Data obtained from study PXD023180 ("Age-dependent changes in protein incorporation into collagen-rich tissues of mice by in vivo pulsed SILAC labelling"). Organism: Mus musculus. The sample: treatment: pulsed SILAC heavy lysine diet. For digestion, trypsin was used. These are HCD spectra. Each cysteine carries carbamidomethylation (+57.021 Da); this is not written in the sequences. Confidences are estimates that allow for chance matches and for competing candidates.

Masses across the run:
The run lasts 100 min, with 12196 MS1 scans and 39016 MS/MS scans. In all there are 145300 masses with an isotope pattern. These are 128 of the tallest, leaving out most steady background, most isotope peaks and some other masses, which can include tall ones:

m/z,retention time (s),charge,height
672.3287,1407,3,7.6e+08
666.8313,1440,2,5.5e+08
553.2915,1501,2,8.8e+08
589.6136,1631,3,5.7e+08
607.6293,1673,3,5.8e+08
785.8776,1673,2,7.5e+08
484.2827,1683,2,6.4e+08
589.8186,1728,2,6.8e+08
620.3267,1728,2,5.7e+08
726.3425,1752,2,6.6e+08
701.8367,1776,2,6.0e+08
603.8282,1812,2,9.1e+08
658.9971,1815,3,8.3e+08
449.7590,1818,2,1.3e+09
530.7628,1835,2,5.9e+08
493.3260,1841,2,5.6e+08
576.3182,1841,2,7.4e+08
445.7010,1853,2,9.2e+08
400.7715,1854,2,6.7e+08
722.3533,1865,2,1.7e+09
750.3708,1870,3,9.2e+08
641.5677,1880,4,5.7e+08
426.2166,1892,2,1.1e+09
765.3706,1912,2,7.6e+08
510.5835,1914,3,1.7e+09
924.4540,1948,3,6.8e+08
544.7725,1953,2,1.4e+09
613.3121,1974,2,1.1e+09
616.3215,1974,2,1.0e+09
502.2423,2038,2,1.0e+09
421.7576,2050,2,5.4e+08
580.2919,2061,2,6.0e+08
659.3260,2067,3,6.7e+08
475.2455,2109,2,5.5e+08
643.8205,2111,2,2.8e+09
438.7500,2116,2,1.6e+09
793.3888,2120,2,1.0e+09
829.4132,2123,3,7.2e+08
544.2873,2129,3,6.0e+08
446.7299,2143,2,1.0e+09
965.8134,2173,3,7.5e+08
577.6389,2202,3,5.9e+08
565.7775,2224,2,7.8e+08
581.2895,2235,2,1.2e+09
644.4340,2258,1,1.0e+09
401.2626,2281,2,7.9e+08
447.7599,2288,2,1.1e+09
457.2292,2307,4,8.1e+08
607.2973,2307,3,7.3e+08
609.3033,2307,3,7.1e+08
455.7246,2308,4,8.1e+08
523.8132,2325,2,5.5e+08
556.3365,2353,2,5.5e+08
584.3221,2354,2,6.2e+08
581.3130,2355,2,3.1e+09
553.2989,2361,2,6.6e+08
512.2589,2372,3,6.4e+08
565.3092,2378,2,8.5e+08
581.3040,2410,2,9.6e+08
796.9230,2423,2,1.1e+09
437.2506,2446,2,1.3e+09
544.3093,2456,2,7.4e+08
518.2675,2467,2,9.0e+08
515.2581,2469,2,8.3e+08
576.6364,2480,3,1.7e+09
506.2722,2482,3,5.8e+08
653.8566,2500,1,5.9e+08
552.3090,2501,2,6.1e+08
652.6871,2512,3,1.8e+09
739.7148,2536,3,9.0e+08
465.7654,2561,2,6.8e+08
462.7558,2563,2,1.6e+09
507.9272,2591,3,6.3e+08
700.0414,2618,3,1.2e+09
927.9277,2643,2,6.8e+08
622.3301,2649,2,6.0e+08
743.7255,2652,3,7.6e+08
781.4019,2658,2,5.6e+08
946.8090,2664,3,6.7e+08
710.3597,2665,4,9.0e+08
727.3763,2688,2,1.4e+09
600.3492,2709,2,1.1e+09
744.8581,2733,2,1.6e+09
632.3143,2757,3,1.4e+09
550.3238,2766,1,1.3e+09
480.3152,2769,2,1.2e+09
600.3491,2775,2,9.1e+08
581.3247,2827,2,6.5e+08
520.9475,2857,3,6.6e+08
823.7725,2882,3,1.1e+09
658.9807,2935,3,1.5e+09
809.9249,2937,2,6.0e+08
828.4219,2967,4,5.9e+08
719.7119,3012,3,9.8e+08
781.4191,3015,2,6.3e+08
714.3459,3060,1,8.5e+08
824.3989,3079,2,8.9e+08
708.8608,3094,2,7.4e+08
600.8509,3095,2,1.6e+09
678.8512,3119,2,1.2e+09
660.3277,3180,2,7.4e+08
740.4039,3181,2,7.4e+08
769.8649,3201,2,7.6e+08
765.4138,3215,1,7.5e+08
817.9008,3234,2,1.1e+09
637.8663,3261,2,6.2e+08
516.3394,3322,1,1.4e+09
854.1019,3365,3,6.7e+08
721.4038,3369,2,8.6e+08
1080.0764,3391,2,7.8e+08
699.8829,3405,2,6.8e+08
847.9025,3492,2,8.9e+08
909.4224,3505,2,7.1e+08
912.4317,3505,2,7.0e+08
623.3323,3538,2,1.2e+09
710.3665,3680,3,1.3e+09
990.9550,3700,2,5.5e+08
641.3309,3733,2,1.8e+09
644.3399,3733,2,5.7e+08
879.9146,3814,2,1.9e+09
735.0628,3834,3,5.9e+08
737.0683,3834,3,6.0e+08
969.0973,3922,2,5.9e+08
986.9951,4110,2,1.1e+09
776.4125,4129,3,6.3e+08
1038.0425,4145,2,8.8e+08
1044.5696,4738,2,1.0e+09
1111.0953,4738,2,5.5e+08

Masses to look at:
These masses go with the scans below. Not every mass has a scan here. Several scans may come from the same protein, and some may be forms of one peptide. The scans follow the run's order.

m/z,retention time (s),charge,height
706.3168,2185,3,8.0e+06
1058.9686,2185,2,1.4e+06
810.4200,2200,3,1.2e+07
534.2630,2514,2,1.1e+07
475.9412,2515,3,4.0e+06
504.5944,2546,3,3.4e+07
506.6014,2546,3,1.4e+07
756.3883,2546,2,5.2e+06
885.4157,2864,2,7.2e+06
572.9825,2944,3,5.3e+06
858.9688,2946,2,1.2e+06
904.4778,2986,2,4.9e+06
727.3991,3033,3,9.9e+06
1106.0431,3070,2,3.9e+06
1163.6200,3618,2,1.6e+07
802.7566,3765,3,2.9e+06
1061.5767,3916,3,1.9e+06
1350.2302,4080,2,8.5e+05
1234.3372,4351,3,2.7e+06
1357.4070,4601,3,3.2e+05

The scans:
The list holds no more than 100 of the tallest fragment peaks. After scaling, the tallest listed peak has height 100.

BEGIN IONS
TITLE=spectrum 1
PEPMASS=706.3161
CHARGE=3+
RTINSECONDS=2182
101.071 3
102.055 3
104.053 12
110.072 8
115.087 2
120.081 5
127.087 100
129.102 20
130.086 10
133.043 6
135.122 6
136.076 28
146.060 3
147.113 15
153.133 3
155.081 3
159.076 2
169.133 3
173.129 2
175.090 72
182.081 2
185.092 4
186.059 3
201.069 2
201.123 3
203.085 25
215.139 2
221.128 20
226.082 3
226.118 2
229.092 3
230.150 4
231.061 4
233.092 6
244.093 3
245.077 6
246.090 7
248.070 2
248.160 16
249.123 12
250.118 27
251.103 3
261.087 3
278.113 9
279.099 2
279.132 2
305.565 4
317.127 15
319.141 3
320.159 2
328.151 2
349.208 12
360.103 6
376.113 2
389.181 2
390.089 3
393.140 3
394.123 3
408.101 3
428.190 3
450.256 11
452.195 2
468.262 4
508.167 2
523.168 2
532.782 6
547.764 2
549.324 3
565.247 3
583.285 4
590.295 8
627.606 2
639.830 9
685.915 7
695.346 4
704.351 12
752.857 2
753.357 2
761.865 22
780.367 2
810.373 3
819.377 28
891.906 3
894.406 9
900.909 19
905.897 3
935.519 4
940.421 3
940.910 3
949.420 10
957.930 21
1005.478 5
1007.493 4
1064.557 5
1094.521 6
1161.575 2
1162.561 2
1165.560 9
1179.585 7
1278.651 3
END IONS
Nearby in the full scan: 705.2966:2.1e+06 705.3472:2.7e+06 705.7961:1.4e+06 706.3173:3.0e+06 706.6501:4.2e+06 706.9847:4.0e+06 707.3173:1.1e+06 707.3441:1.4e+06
Suggested sequence: AMNYDDEVDETREVTTTK [99%]
Fragment matches: 102.055 is Imm-E | 104.053 is Imm-M | 129.102 is y1-H2O | 130.086 is y1-NH3 | 136.076 is Imm-Y | 147.113 is y1 | 173.129 is internal VT-CO | 175.090 is a2 | 201.123 is internal VT | 203.085 is b2 | 230.150 is y2-H2O | 231.061 is internal DD | 245.077 is internal DE | 246.090 is internal MN | 248.160 is y2 | 250.118 is internal NY-CO | 251.103 is internal YD-CO | 278.113 is internal NY | 279.099 is internal YD | 317.127 is b3 | 349.208 is y3 | 360.103 is internal DDE | 393.140 is internal NYD | 394.123 is internal YDD | 450.256 is y4 | 468.262 is y8++ | 508.167 is internal NYDD | 523.168 is internal YDDE | 532.782 is y9++ | 549.324 is y5 | 590.295 is y10++ | 639.830 is y11++ | 695.346 is y12-H2O++ | 704.351 is y12++ | 752.857 is y13-H2O++ | 753.357 is y13-NH3++ | 761.865 is y13++ | 810.373 is y14-H2O++ | 819.377 is y14++ | 891.906 is y15-H2O++ | 900.909 is y15++ | 935.519 is y8 | 949.420 is y16-NH3++ | 957.930 is y16++ | 1064.557 is y9 | 1161.575 is y10-H2O | 1162.561 is y10-NH3 | 1179.585 is y10 | 1278.651 is y11

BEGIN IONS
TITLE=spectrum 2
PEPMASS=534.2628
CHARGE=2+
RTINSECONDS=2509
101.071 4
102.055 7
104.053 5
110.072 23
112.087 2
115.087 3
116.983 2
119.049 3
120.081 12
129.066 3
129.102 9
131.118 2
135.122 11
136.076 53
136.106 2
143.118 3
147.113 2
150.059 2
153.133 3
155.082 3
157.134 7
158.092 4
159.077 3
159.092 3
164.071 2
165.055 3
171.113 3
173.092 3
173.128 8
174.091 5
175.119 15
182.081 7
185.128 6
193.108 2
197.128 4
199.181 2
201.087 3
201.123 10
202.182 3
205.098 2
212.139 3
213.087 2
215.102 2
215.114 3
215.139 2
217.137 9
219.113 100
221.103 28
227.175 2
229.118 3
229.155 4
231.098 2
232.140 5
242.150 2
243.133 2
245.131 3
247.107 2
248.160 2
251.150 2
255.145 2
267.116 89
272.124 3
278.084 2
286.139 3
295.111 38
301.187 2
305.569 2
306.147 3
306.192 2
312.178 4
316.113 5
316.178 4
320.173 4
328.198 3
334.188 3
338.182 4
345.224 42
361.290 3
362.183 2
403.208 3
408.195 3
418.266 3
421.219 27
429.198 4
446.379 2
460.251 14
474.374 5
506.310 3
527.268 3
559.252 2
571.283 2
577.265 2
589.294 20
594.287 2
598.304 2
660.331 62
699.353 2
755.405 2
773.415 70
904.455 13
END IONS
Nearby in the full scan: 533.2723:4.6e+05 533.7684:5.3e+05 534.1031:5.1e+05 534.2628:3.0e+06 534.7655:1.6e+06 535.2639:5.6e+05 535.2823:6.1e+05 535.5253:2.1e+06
Suggested sequence: YMIAEDLGR [99%]
Fragment matches: 102.055 is Imm-E | 104.053 is Imm-M | 112.087 is Imm-R-NH3 | 136.076 is Imm-Y | 143.118 is internal LG-CO | 157.134 is internal IA-CO | 158.092 is y1-NH3 | 171.113 is internal LG | 173.092 is internal AE-CO | 175.119 is y1 | 185.128 is internal IA | 201.087 is internal AE | 201.123 is internal DL-CO | 215.114 is y2-NH3 | 217.137 is internal MI-CO | 229.118 is internal DL | 232.140 is y2 | 245.131 is internal MI | 267.116 is a2 | 286.139 is internal DLG | 295.111 is b2 | 316.113 is internal AED | 328.198 is y3-NH3 | 345.224 is y3 | 408.195 is b3 | 429.198 is internal IAED | 460.251 is y4 | 571.283 is y5-H2O | 589.294 is y5 | 660.331 is y6 | 755.405 is y7-H2O | 773.415 is y7 | 904.455 is y8

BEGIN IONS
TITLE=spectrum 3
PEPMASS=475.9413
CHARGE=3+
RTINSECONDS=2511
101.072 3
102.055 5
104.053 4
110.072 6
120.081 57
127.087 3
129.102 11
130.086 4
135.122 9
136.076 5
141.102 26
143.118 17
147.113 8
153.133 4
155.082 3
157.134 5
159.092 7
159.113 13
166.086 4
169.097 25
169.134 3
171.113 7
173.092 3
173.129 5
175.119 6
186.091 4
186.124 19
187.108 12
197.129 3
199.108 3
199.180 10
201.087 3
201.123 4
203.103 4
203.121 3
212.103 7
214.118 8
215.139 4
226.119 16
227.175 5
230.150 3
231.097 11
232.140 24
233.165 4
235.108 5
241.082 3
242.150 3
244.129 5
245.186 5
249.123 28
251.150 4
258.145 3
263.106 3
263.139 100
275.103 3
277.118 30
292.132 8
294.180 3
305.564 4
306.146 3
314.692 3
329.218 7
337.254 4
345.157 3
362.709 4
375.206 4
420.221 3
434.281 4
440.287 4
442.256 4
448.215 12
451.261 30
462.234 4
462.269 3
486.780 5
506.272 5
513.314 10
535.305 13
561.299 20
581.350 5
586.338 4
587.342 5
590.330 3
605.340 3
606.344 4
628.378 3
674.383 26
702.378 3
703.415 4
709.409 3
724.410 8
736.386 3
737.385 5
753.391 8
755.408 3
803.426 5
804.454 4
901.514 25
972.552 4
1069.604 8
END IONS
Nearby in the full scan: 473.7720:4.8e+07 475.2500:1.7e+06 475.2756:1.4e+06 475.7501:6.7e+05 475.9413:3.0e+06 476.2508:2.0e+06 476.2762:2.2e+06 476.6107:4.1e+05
Suggested sequence: VSGIPAPTLKWEK [99%]
Fragment matches: 102.055 is Imm-E | 129.102 is y1-H2O | 130.086 is y1-NH3 | 147.113 is y1 | 159.092 is Imm-W | 159.113 is a2 | 169.097 is b2-H2O | 187.108 is b2 | 226.119 is b3-H2O | 244.129 is b3 | 258.145 is y2-H2O | 440.287 is internal PTLK | 442.256 is y7-H2O++ | 451.261 is y7++ | 462.234 is y3 | 486.780 is y8++ | 535.305 is y9++ | 590.330 is y4 | 703.415 is y5 | 755.408 is internal PTLKWE | 804.454 is y6 | 901.514 is y7 | 972.552 is y8 | 1069.604 is y9

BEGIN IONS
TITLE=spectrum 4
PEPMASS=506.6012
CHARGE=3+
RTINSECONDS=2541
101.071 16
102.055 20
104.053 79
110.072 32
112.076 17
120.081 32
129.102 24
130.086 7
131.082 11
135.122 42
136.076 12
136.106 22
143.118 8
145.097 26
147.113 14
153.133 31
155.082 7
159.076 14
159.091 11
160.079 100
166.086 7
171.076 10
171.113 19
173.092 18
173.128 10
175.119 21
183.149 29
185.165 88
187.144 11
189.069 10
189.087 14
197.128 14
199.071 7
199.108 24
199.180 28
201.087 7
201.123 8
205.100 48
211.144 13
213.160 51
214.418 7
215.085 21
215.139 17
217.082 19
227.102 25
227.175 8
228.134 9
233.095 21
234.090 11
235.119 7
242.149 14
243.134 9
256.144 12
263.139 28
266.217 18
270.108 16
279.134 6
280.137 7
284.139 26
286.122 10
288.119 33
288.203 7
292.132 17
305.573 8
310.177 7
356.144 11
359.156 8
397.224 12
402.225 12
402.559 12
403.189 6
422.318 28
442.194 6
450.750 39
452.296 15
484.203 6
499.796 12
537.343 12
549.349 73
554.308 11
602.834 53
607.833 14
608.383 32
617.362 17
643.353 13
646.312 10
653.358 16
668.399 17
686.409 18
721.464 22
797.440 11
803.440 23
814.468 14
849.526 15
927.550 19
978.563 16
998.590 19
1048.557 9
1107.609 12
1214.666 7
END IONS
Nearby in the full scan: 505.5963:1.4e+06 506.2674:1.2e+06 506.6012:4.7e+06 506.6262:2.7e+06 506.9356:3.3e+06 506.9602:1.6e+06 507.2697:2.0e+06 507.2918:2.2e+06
Suggested sequence: MTASEALQHPWLK[Label:13C(6)] [99%]
Fragment matches: 101.071 is Imm-Q | 102.055 is Imm-E | 104.053 is Imm-M | 110.072 is Imm-H | 135.122 is y1-H2O | 136.106 is y1-NH3 | 153.133 is y1 | 159.091 is Imm-W | 205.100 is a2 | 215.085 is b2-H2O | 233.095 is b2 | 266.217 is y2 | 270.108 is internal ASE-H2O | 286.122 is b3-H2O | 288.119 is internal ASE | 359.156 is internal ASEA | 397.224 is internal PWL | 452.296 is y3 | 499.796 is y8++ | 549.349 is y4 | 607.833 is y10++ | 643.353 is y11++ | 686.409 is y5 | 797.440 is y6-NH3 | 814.468 is y6 | 927.550 is y7 | 998.590 is y8 | 1214.666 is y10

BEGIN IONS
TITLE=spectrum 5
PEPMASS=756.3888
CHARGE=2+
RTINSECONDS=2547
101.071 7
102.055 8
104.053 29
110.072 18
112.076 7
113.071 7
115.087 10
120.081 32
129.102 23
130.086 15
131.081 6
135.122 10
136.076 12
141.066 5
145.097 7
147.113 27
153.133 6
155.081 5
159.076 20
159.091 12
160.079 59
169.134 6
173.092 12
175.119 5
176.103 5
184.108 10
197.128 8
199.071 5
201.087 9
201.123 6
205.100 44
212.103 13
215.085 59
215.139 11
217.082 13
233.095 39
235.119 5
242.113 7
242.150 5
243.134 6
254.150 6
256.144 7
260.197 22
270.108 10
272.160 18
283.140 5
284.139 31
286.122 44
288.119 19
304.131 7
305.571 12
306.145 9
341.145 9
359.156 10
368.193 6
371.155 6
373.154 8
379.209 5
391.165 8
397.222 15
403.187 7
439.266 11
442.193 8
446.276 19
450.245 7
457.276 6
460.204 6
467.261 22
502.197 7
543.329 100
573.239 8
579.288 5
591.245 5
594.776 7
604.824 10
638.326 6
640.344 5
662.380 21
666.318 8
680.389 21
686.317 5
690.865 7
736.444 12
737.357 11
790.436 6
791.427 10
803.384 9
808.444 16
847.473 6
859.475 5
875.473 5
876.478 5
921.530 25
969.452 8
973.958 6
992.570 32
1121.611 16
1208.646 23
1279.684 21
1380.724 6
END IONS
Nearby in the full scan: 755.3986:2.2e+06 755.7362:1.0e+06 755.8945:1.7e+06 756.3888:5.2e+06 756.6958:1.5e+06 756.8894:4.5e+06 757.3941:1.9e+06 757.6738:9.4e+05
Relative to scan 4, the neutral mass is about 6.02 Da lighter. Recurring here: that scan's b2. Moved by the same mass: scan 4's y1 to 147.113, y2 to 260.197, y3 to 446.276, y4 to 543.329, y5 to 680.389.
Suggested sequence: MTASEALQHPWLK [99%]
Fragment matches: 101.071 is Imm-Q | 102.055 is Imm-E | 104.053 is Imm-M | 110.072 is Imm-H | 129.102 is y1-H2O | 130.086 is y1-NH3 | 131.081 is internal AS-CO | 141.066 is internal AS-H2O | 145.097 is internal TA-CO | 147.113 is y1 | 155.081 is internal TA-H2O | 159.076 is internal AS | 159.091 is Imm-W | 173.092 is internal TA | 199.071 is internal SE-H2O | 201.087 is internal EA | 205.100 is a2 | 215.085 is b2-H2O | 217.082 is internal SE | 233.095 is b2 | 235.119 is internal HP | 242.150 is internal LQ | 256.144 is internal PW-CO | 260.197 is y2 | 270.108 is internal ASE-H2O | 284.139 is internal PW | 286.122 is b3-H2O | 288.119 is internal ASE | 304.131 is b3 | 359.156 is internal ASEA | 373.154 is b4-H2O | 379.209 is internal LQH | 391.165 is b4 | 397.222 is internal PWL | 446.276 is y3 | 450.245 is internal ALQH | 502.197 is b5-H2O | 543.329 is y4 | 573.239 is b6-H2O | 591.245 is b6 | 604.824 is y10++ | 640.344 is y11++ | 680.389 is y5 | 686.317 is b7-H2O | 690.865 is y12++ | 791.427 is y6-NH3 | 808.444 is y6 | 921.530 is y7 | 969.452 is b9 | 992.570 is y8 | 1121.611 is y9 | 1208.646 is y10 | 1279.684 is y11 | 1380.724 is y12

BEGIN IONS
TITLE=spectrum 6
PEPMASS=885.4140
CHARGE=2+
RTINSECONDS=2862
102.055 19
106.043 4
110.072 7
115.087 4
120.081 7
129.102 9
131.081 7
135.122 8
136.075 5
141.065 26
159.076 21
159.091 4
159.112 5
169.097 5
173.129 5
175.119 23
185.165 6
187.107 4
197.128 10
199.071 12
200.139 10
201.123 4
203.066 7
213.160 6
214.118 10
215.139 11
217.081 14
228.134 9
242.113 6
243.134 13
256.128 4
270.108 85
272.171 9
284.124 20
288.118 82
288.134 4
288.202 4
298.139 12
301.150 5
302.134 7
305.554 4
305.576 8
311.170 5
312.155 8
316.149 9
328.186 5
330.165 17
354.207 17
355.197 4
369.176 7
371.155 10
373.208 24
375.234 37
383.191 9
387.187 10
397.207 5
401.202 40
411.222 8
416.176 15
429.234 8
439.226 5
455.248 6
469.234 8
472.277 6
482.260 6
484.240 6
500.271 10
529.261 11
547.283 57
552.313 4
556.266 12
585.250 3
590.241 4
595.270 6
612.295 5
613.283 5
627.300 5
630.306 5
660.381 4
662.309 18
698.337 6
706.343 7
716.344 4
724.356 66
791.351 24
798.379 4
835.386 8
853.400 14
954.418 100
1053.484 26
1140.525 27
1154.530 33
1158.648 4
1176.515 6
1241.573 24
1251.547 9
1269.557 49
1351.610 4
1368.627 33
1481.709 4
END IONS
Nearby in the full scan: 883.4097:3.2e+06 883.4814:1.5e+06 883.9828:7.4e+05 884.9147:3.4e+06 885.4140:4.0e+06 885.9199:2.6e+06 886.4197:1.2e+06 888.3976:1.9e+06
Suggested sequence: DSVNLTWTEPASDGGSK[Label:13C(6)] [99%]
Fragment matches: 102.055 is Imm-E | 135.122 is y1-H2O | 159.091 is Imm-W | 203.066 is b2 | 284.124 is b3-H2O | 302.134 is b3 | 354.207 is y4 | 416.176 is b4 | 469.234 is y5 | 529.261 is b5 | 556.266 is y6 | 612.295 is b6-H2O | 613.283 is b6-NH3 | 627.300 is y7 | 630.306 is b6 | 706.343 is y8-H2O | 724.356 is y8 | 798.379 is b7-H2O | 835.386 is y9-H2O | 853.400 is y9 | 1140.525 is y11 | 1241.573 is y12

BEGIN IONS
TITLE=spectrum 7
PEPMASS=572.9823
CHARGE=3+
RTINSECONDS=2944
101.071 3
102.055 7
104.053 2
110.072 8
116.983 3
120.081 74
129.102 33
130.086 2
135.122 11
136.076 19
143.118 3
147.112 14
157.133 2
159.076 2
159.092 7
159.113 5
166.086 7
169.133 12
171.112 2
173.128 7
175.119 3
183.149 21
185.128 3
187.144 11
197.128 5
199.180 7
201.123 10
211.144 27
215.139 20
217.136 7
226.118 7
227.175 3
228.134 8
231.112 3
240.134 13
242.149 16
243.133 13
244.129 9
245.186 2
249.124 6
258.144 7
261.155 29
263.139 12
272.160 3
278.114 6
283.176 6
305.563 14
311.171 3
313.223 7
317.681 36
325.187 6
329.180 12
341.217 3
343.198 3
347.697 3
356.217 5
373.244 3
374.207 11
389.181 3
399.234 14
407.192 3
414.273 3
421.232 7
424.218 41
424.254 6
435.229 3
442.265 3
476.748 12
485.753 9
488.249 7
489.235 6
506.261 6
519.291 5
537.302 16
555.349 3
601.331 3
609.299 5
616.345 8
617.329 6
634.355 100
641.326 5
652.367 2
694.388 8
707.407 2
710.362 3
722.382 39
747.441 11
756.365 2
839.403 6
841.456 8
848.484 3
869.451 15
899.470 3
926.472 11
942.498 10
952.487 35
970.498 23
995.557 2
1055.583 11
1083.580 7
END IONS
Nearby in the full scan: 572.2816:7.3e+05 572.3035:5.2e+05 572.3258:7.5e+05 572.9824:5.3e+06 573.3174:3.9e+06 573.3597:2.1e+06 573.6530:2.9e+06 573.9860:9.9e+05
Suggested sequence: LERPPEFTLPLYNK [99%]
Fragment matches: 102.055 is Imm-E | 120.081 is Imm-F | 129.102 is y1-H2O | 130.086 is y1-NH3 | 136.076 is Imm-Y | 147.112 is y1 | 183.149 is internal LP-CO | 211.144 is internal LP | 215.139 is a2 | 231.112 is internal FT-H2O | 240.134 is b4-NH3++ | 243.133 is b2 | 244.129 is y2-NH3 | 249.124 is internal FT | 261.155 is y2 | 278.114 is internal YN | 317.681 is y5++ | 374.207 is internal PLY | 399.234 is b3 | 407.192 is y3-NH3 | 424.218 is y3 | 435.229 is b7++ | 476.748 is b8-H2O++ | 485.753 is b8++ | 488.249 is internal PLYN | 519.291 is y4-H2O | 537.302 is y4 | 617.329 is y5-NH3 | 634.355 is y5 | 694.388 is a6 | 722.382 is b6 | 747.441 is y6 | 841.456 is a7 | 848.484 is y7 | 869.451 is b7 | 942.498 is a8 | 952.487 is b8-H2O | 970.498 is b8 | 995.557 is y8 | 1055.583 is a9 | 1083.580 is b9

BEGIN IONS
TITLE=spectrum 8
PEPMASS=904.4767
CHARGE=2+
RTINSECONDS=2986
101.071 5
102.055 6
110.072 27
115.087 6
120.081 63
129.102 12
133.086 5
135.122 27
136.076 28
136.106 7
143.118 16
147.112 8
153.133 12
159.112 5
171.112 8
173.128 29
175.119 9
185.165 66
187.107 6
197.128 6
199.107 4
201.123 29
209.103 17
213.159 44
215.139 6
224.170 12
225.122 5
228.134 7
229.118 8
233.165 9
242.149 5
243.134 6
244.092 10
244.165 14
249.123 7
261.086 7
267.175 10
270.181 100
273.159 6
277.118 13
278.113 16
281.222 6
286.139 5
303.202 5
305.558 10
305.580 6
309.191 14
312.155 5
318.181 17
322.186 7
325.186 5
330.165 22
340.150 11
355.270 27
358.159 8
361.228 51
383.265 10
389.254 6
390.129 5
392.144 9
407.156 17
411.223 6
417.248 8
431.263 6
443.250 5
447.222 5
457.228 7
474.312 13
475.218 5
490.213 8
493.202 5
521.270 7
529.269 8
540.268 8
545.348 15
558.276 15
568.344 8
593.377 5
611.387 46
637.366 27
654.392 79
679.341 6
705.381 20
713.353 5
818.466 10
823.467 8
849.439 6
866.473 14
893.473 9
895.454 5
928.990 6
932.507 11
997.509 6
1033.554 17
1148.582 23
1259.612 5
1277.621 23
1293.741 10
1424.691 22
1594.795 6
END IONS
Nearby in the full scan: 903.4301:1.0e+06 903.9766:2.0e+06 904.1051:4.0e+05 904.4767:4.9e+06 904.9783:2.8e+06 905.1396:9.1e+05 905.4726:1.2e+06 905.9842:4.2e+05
Suggested sequence: TVELDVADVPDPPR[Deamidated]GVK [90%]
Fragment matches: 102.055 is Imm-E | 129.102 is y1-H2O | 147.112 is y1 | 173.128 is a2 | 201.123 is b2 | 303.202 is y3 | 312.155 is b3-H2O | 330.165 is b3 | 443.250 is b4 | 540.268 is b5-H2O | 558.276 is b5 | 637.366 is y6-NH3 | 654.392 is y6 | 849.439 is y8-NH3 | 866.473 is y8

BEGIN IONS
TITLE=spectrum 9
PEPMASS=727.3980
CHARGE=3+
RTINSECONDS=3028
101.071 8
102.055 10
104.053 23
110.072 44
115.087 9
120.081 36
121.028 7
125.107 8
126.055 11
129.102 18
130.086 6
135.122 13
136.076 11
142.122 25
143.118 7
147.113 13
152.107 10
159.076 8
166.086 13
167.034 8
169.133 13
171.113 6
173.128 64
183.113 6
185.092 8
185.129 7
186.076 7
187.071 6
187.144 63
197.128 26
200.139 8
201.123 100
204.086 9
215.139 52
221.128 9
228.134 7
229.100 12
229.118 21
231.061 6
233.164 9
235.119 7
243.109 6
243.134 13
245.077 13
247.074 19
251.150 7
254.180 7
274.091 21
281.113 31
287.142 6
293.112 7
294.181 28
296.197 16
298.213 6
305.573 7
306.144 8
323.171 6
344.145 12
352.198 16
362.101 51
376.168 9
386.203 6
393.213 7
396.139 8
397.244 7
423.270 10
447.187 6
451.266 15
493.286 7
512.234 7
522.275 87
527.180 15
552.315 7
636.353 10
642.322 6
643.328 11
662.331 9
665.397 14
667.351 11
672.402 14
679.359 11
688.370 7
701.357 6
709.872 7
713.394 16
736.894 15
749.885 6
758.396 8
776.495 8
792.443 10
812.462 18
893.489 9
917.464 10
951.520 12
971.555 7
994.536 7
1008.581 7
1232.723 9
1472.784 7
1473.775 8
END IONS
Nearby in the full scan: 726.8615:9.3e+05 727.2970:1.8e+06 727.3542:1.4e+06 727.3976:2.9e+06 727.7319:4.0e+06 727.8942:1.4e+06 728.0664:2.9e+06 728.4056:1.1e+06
Suggested sequence: LTVTLHPPPTETTLR[Deamidated]PMFK [90%]
Fragment matches: 102.055 is Imm-E | 104.053 is Imm-M | 110.072 is Imm-H | 120.081 is Imm-F | 129.102 is y1-H2O | 130.086 is y1-NH3 | 147.113 is y1 | 187.144 is a2 | 197.128 is b2-H2O | 215.139 is b2 | 294.181 is y2 | 296.197 is b3-H2O | 352.198 is internal TLH | 376.168 is internal PMF | 393.213 is internal PPPT | 397.244 is b4-H2O | 451.266 is internal VTLH | 522.275 is y4 | 643.328 is internal PTETTL | 662.331 is y5-NH3 | 665.397 is b6 | 679.359 is y5 | 701.357 is y12-NH3++ | 709.872 is y12++ | 749.885 is y13-NH3++ | 758.396 is y13++ | 792.443 is y6 | 893.489 is y7 | 994.536 is y8

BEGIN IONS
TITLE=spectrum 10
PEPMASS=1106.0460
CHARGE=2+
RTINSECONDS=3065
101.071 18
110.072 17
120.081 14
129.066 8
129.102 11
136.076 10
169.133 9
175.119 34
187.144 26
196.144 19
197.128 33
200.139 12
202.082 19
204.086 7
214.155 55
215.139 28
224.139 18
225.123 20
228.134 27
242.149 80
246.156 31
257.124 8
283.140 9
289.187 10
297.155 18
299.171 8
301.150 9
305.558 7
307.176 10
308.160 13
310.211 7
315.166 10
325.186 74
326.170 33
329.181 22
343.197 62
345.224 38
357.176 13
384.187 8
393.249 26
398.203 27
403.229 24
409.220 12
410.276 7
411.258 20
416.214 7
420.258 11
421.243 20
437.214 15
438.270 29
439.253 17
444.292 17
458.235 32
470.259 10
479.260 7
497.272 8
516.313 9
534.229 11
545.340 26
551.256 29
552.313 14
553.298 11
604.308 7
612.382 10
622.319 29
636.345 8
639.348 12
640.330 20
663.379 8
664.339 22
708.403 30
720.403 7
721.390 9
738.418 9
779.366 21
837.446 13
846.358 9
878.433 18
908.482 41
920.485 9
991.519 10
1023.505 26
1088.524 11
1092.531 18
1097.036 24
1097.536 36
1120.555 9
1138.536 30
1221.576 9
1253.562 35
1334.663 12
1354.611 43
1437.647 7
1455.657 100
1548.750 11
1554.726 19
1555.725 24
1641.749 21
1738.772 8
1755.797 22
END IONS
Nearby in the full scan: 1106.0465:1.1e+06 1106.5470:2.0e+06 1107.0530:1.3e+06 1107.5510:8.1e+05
Suggested sequence: QLTINSVTTDDDAEYTVVAR [99%]
Fragment matches: 101.071 is a1 | 136.076 is Imm-Y | 175.119 is y1 | 187.144 is internal LT-CO | 197.128 is internal LT-H2O | 200.139 is internal IN-CO | 202.082 is internal NS | 214.155 is a2 | 215.139 is internal LT | 224.139 is b2-H2O | 225.123 is b2-NH3 | 228.134 is internal IN | 242.149 is b2 | 246.156 is y2 | 283.140 is internal NSV-H2O | 297.155 is internal INS-H2O | 301.150 is internal NSV | 315.166 is internal INS | 325.186 is b3-H2O | 326.170 is b3-NH3 | 329.181 is internal TIN | 343.197 is b3 | 345.224 is y3 | 416.214 is internal TINS | 438.270 is b4-H2O | 439.253 is b4-NH3 | 444.292 is y4 | 545.340 is y5 | 552.313 is b5-H2O | 553.298 is b5-NH3 | 639.348 is b6-H2O | 640.330 is b6-NH3 | 708.403 is y6 | 738.418 is b7-H2O | 837.446 is y7 | 908.482 is y8 | 1023.505 is y9 | 1097.036 is precursor-H2O++ | 1097.536 is precursor-NH3++ | 1138.536 is y10 | 1253.562 is y11 | 1354.611 is y12 | 1437.647 is y13-H2O | 1455.657 is y13 | 1554.726 is y14 | 1555.725 is y14 13C | 1641.749 is y15 | 1738.772 is y16-NH3 | 1755.797 is y16

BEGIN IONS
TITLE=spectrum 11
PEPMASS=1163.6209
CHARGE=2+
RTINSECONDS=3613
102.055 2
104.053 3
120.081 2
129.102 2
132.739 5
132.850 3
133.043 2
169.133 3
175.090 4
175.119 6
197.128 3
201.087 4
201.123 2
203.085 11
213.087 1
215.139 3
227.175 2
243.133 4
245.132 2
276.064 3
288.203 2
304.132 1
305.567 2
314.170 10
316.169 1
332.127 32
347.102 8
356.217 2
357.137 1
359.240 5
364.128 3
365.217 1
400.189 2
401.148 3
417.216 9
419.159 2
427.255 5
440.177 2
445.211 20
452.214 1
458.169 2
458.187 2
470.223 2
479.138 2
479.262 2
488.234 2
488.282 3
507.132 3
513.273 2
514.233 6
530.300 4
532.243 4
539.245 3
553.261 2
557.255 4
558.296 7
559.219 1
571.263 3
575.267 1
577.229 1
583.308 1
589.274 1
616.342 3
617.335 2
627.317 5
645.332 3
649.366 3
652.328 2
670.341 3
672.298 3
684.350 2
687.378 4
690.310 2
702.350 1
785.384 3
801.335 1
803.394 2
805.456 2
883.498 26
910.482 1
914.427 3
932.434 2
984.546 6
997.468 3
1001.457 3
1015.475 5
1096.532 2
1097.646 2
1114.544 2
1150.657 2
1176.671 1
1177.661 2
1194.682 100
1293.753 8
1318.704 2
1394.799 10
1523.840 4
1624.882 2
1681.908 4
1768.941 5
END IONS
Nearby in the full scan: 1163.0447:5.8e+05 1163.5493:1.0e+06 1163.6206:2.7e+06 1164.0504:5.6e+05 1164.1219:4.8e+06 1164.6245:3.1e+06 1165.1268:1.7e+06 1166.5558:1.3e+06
Suggested sequence: MAEILSGTETVPLTPVAQEALR [99%]
Fragment matches: 102.055 is Imm-E | 104.053 is Imm-M | 169.133 is internal VP-CO | 175.090 is a2 | 175.119 is y1 | 197.128 is internal VP | 201.087 is internal AE | 201.123 is internal LS | 203.085 is b2 | 215.139 is internal LT | 227.175 is internal IL | 243.133 is internal EI | 288.203 is y2 | 304.132 is a3 | 314.170 is internal AEI | 332.127 is b3 | 356.217 is internal EIL | 359.240 is y3 | 417.216 is a4 | 427.255 is internal AEIL | 445.211 is b4 | 488.282 is y4 | 530.300 is a5 | 558.296 is b5 | 616.342 is y5 | 617.335 is a6 | 627.317 is b6-H2O | 645.332 is b6 | 687.378 is y6 | 702.350 is b7 | 785.384 is b8-H2O | 803.394 is b8 | 883.498 is y8 | 914.427 is b9-H2O | 932.434 is b9 | 984.546 is y9 | 1015.475 is b10-H2O | 1114.544 is b11-H2O | 1176.671 is y11-H2O | 1177.661 is y11-NH3 | 1194.682 is y11 | 1293.753 is y12 | 1394.799 is y13 | 1523.840 is y14 | 1624.882 is y15 | 1681.908 is y16 | 1768.941 is y17
Probably mixed in: CDACPVGFTGPMVQGVGINFAK [z=2] - 276.064 is b2 | 347.102 is b3 | 365.217 is y3 | 479.262 is y4 | 507.132 is b4 | 649.366 is y6 | 805.456 is y8

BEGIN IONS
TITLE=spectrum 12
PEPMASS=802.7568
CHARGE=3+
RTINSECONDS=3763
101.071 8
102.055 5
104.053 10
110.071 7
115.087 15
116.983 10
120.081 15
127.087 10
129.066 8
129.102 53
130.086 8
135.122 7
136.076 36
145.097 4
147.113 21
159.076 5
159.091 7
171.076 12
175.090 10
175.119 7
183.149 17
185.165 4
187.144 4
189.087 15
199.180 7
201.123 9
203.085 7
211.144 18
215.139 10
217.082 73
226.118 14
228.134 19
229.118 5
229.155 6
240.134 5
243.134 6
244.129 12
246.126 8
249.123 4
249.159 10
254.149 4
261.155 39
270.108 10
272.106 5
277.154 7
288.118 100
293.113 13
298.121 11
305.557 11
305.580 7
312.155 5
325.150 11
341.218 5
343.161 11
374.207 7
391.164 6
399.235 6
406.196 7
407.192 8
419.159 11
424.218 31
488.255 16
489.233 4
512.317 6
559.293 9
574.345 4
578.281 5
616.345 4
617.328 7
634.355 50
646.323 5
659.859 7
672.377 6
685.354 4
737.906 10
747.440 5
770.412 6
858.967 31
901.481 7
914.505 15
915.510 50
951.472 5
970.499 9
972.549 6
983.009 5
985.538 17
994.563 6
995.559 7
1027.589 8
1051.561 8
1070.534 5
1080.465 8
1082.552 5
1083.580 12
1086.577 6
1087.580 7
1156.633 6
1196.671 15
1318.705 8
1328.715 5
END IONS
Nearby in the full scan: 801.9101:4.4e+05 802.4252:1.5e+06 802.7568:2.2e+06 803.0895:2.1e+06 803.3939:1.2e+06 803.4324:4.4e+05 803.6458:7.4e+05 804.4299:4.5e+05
Suggested sequence: TDAMRLLERPPEFTLPLYNK at M+2 [90%]
Fragment matches: 102.055 is Imm-E | 104.053 is Imm-M | 120.081 is Imm-F | 129.102 is y1-H2O | 130.086 is y1-NH3 | 136.076 is Imm-Y | 147.113 is y1 | 175.090 is internal AM-CO | 183.149 is internal LP-CO | 187.144 is internal TL-CO | 189.087 is a2 | 203.085 is internal AM | 211.144 is internal LP | 215.139 is internal TL | 217.082 is b2 | 243.134 is internal LE | 244.129 is y2-NH3 | 249.123 is internal FT | 249.159 is internal LY-CO | 261.155 is y2 | 270.108 is b3-H2O | 277.154 is internal LY | 288.118 is b3 | 374.207 is internal PLY | 391.164 is a4 | 399.235 is internal LER | 407.192 is y3-NH3 | 419.159 is b4 | 424.218 is y3 | 512.317 is internal RLLE | 617.328 is y5-NH3 | 634.355 is y5 | 659.859 is y11++ | 685.354 is internal PPEFTL | 737.906 is y12++ | 747.440 is y6 | 858.967 is y14++ | 915.510 is y15++ | 995.559 is y8 | 1086.577 is b9 | 1087.580 is b9 13C | 1318.705 is y11

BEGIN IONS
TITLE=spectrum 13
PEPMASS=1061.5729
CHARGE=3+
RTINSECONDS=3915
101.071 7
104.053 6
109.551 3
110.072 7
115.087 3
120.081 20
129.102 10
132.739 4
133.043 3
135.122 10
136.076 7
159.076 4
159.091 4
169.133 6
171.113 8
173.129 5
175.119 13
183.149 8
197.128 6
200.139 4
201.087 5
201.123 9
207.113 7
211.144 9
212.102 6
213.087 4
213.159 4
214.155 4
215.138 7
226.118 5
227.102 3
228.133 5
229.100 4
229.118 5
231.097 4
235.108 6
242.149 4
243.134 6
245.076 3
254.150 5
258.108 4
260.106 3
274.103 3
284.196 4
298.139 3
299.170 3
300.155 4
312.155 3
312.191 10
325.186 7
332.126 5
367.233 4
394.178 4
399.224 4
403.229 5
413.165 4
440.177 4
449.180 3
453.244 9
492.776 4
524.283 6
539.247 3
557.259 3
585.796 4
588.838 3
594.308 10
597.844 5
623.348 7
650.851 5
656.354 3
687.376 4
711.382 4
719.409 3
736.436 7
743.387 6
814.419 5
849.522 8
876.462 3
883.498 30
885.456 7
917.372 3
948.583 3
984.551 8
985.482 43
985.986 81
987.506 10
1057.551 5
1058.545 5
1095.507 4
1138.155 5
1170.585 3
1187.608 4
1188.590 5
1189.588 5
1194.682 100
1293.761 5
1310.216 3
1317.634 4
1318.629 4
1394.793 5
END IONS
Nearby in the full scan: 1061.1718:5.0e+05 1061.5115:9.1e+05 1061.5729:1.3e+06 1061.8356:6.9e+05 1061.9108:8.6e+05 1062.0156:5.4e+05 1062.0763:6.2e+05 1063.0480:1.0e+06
Suggested sequence: Q[Deamidated]IDKTLRMAEILSGTETVPLTPVAQEALR at M+1 [90%]
Fragment matches: 101.071 is Imm-Q | 104.053 is Imm-M | 175.119 is y1 | 215.138 is a2 | 243.134 is b2 | 299.170 is internal VAQ | 312.191 is internal PLT | 332.126 is internal MAE | 492.776 is y9++ | 585.796 is b10-NH3++ | 588.838 is y11-H2O++ | 594.308 is b10++ | 597.844 is y11++ | 650.851 is b11++ | 687.376 is y6 | 876.462 is y17-NH3++ | 883.498 is y8 | 885.456 is b16-H2O++ | 984.551 is y9 | 1170.585 is b10-NH3 | 1187.608 is b10 | 1194.682 is y11 | 1293.761 is y12 | 1394.793 is y13

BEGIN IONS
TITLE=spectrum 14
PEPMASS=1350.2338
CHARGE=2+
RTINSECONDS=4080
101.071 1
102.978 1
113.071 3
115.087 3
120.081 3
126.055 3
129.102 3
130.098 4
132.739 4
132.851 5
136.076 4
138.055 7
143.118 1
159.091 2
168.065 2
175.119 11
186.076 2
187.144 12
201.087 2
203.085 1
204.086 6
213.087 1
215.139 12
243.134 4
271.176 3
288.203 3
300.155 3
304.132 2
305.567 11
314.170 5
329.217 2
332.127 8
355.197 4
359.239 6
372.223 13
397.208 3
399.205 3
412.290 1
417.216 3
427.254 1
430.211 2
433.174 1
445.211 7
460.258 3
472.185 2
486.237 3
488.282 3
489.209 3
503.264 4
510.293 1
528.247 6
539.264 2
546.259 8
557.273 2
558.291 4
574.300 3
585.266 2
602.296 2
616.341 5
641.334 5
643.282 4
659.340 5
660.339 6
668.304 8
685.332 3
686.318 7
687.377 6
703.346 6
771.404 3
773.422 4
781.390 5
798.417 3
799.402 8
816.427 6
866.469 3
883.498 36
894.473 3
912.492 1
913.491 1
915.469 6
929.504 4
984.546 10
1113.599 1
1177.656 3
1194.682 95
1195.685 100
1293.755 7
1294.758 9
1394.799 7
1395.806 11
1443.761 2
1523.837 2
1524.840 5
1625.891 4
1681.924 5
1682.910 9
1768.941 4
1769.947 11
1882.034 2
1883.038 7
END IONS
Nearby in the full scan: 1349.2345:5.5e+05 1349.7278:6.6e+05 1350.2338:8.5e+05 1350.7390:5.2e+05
Suggested sequence: TLRMAEILSGTETVPLTPVAQEALR at M+3 [90%]
Fragment matches: 101.071 is Imm-Q | 175.119 is y1 | 187.144 is a2 | 215.139 is b2 | 271.176 is y2-NH3 | 288.203 is y2 | 314.170 is internal AEI | 332.127 is internal MAE | 359.239 is y3 | 427.254 is internal AEIL | 445.211 is internal MAEI | 488.282 is y4 | 616.341 is y5 | 685.332 is b6-NH3 | 687.377 is y6 | 798.417 is b7-NH3 | 866.469 is y8-NH3 | 883.498 is y8 | 984.546 is y9 | 1177.656 is y11-NH3 | 1194.682 is y11 | 1195.685 is y11 13C | 1293.755 is y12 | 1294.758 is y12 13C | 1394.799 is y13 | 1395.806 is y13 13C | 1523.837 is y14 | 1524.840 is y14 13C | 1681.924 is y16 | 1768.941 is y17 | 1769.947 is y17 13C | 1882.034 is y18 | 1883.038 is y18 13C

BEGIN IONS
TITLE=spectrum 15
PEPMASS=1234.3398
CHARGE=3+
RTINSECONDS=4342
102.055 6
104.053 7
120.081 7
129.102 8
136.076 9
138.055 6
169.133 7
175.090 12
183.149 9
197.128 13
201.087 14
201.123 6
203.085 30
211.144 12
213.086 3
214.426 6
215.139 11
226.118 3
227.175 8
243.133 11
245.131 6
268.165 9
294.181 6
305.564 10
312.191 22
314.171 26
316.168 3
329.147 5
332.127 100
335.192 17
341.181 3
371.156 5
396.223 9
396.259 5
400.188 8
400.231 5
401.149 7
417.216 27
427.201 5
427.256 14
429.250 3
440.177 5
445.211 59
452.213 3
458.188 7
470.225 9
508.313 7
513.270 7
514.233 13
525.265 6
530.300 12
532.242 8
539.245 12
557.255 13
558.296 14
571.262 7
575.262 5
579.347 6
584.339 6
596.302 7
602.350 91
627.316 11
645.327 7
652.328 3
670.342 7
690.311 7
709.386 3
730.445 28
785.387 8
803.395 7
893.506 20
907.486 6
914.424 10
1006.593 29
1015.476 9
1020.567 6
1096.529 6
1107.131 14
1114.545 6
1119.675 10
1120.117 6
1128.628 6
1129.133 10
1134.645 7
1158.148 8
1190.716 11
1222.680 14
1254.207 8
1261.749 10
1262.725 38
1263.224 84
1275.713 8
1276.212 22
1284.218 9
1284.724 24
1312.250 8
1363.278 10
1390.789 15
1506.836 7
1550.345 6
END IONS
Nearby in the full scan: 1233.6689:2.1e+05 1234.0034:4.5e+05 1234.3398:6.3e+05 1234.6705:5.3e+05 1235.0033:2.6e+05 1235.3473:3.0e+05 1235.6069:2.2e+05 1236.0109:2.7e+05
Suggested sequence: MAEILSGTETVPLTPVAQ[Deamidated]EALREAAILYKPAVSTK at M+2 [90%]
Fragment matches: 102.055 is Imm-E | 104.053 is Imm-M | 129.102 is y1-H2O | 136.076 is Imm-Y | 169.133 is internal VP-CO | 175.090 is a2 | 183.149 is internal PL-CO | 197.128 is internal VP | 201.087 is internal AE | 201.123 is internal LS | 203.085 is b2 | 211.144 is internal PL | 215.139 is internal LT | 227.175 is internal IL | 243.133 is internal EI | 268.165 is internal PVA | 294.181 is internal PLT-H2O | 312.191 is internal PLT | 314.171 is internal AEI | 332.127 is b3 | 335.192 is y3 | 396.259 is internal KPAV | 417.216 is a4 | 427.201 is b4-H2O | 427.256 is internal AEIL | 445.211 is b4 | 508.313 is internal PLTPV | 530.300 is a5 | 558.296 is b5 | 579.347 is internal PLTPVA | 584.339 is y6-H2O | 602.350 is y6 | 627.316 is b6-H2O | 645.327 is b6 | 730.445 is y7 | 785.387 is b8-H2O | 803.395 is b8 | 893.506 is y8 | 914.424 is b9-H2O | 1006.593 is y9 | 1015.476 is b10-H2O | 1114.545 is b11-H2O | 1119.675 is y10 | 1120.117 is y21-NH3++ | 1128.628 is y21++ | 1129.133 is y21++ 13C | 1190.716 is y11 | 1261.749 is y12 | 1275.713 is y24-NH3++ | 1276.212 is y24-NH3++ 13C | 1284.218 is y24++ | 1284.724 is y24++ 13C | 1390.789 is y13

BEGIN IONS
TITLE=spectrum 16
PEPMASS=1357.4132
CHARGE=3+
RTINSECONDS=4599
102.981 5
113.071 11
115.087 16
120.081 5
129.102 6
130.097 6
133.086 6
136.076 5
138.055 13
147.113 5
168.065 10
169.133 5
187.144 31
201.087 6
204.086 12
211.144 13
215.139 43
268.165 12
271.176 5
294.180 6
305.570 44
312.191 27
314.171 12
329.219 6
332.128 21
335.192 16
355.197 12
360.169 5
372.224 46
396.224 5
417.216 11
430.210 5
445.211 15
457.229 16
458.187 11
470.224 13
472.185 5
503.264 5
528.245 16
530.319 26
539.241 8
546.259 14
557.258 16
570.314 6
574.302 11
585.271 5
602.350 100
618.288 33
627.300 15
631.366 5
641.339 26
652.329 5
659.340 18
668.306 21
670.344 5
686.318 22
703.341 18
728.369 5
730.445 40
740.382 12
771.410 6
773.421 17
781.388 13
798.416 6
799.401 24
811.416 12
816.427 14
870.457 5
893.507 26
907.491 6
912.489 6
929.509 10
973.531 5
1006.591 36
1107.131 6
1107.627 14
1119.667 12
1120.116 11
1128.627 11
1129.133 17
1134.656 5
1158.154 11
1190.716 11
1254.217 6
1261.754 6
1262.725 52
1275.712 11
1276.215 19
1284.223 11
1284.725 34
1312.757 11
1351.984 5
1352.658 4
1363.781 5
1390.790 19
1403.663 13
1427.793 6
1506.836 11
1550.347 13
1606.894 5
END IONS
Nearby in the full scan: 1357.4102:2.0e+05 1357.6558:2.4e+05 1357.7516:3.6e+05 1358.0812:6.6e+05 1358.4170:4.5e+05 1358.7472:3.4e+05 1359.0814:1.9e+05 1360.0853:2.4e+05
Suggested sequence: TLRMAEILSGTETVPLTPVAQ[Deamidated]EALREAAILYKPAVSTK at M+1 [90%]
Fragment matches: 129.102 is y1-H2O | 136.076 is Imm-Y | 147.113 is y1 | 187.144 is a2 | 215.139 is b2 | 268.165 is internal PVA | 294.180 is internal PLT-H2O | 312.191 is internal PLT | 314.171 is internal AEI | 332.128 is internal MAE | 335.192 is y3 | 355.197 is internal PAVS | 445.211 is internal MAEI | 602.350 is y6 | 730.445 is y7 | 798.416 is b7-NH3 | 893.507 is y8 | 907.491 is b17++ | 1006.591 is y9 | 1119.667 is y10 | 1120.116 is y21-NH3++ | 1128.627 is y21++ | 1129.133 is y21++ 13C | 1190.716 is y11 | 1261.754 is y12 | 1275.712 is y24-NH3++ | 1276.215 is y24-NH3++ 13C | 1284.223 is y24++ | 1284.725 is y24++ 13C | 1390.790 is y13

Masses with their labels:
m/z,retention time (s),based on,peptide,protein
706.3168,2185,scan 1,AMNYDDEVDETREVTTTK,Ttn
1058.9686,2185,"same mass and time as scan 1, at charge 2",AMNYDDEVDETREVTTTK,Ttn
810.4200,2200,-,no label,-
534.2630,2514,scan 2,YMIAEDLGR,Ttn
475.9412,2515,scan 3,VSGIPAPTLKWEK,Ttn
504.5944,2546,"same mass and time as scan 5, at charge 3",MTASEALQHPWLK,Ttn
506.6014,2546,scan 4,MTASEALQHPWLK[Label:13C(6)],Ttn
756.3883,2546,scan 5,MTASEALQHPWLK,Ttn
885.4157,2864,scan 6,DSVNLTWTEPASDGGSK[Label:13C(6)],Ttn
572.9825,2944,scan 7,LERPPEFTLPLYNK,Ttn
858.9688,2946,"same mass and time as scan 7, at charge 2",LERPPEFTLPLYNK,Ttn
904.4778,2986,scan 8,TVELDVADVPDPPR[Deamidated]GVK,Ttn
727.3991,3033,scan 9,LTVTLHPPPTETTLR[Deamidated]PMFK,Ttn
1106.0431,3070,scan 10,QLTINSVTTDDDAEYTVVAR,Ttn
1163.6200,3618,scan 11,MAEILSGTETVPLTPVAQEALR,Ttn
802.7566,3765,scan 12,TDAMRLLERPPEFTLPLYNK at M+2,Ttn
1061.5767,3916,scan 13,Q[Deamidated]IDKTLRMAEILSGTETVPLTPVAQEALR at M+1,Ttn
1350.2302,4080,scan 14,TLRMAEILSGTETVPLTPVAQEALR at M+3,Ttn
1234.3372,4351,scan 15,MAEILSGTETVPLTPVAQ[Deamidated]EALREAAILYKPAVSTK at M+2,Ttn
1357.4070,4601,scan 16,TLRMAEILSGTETVPLTPVAQ[Deamidated]EALREAAILYKPAVSTK at M+1,Ttn

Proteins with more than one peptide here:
- Scans 1, 2, 3, 4, 5, 6, 7, 8, 9, 10, 11, 12, 13, 14, 15 and 16: 15 peptides of Titin (Ttn, A2ASS6). These scans cover residues 32902-32918, 32925-32941, 33010-33027, 33040-33048, 33283-33295, 33468-33487, 33537-33556, 33568-33586, 33606-33618 and 33696-33737 of its 35213 residues.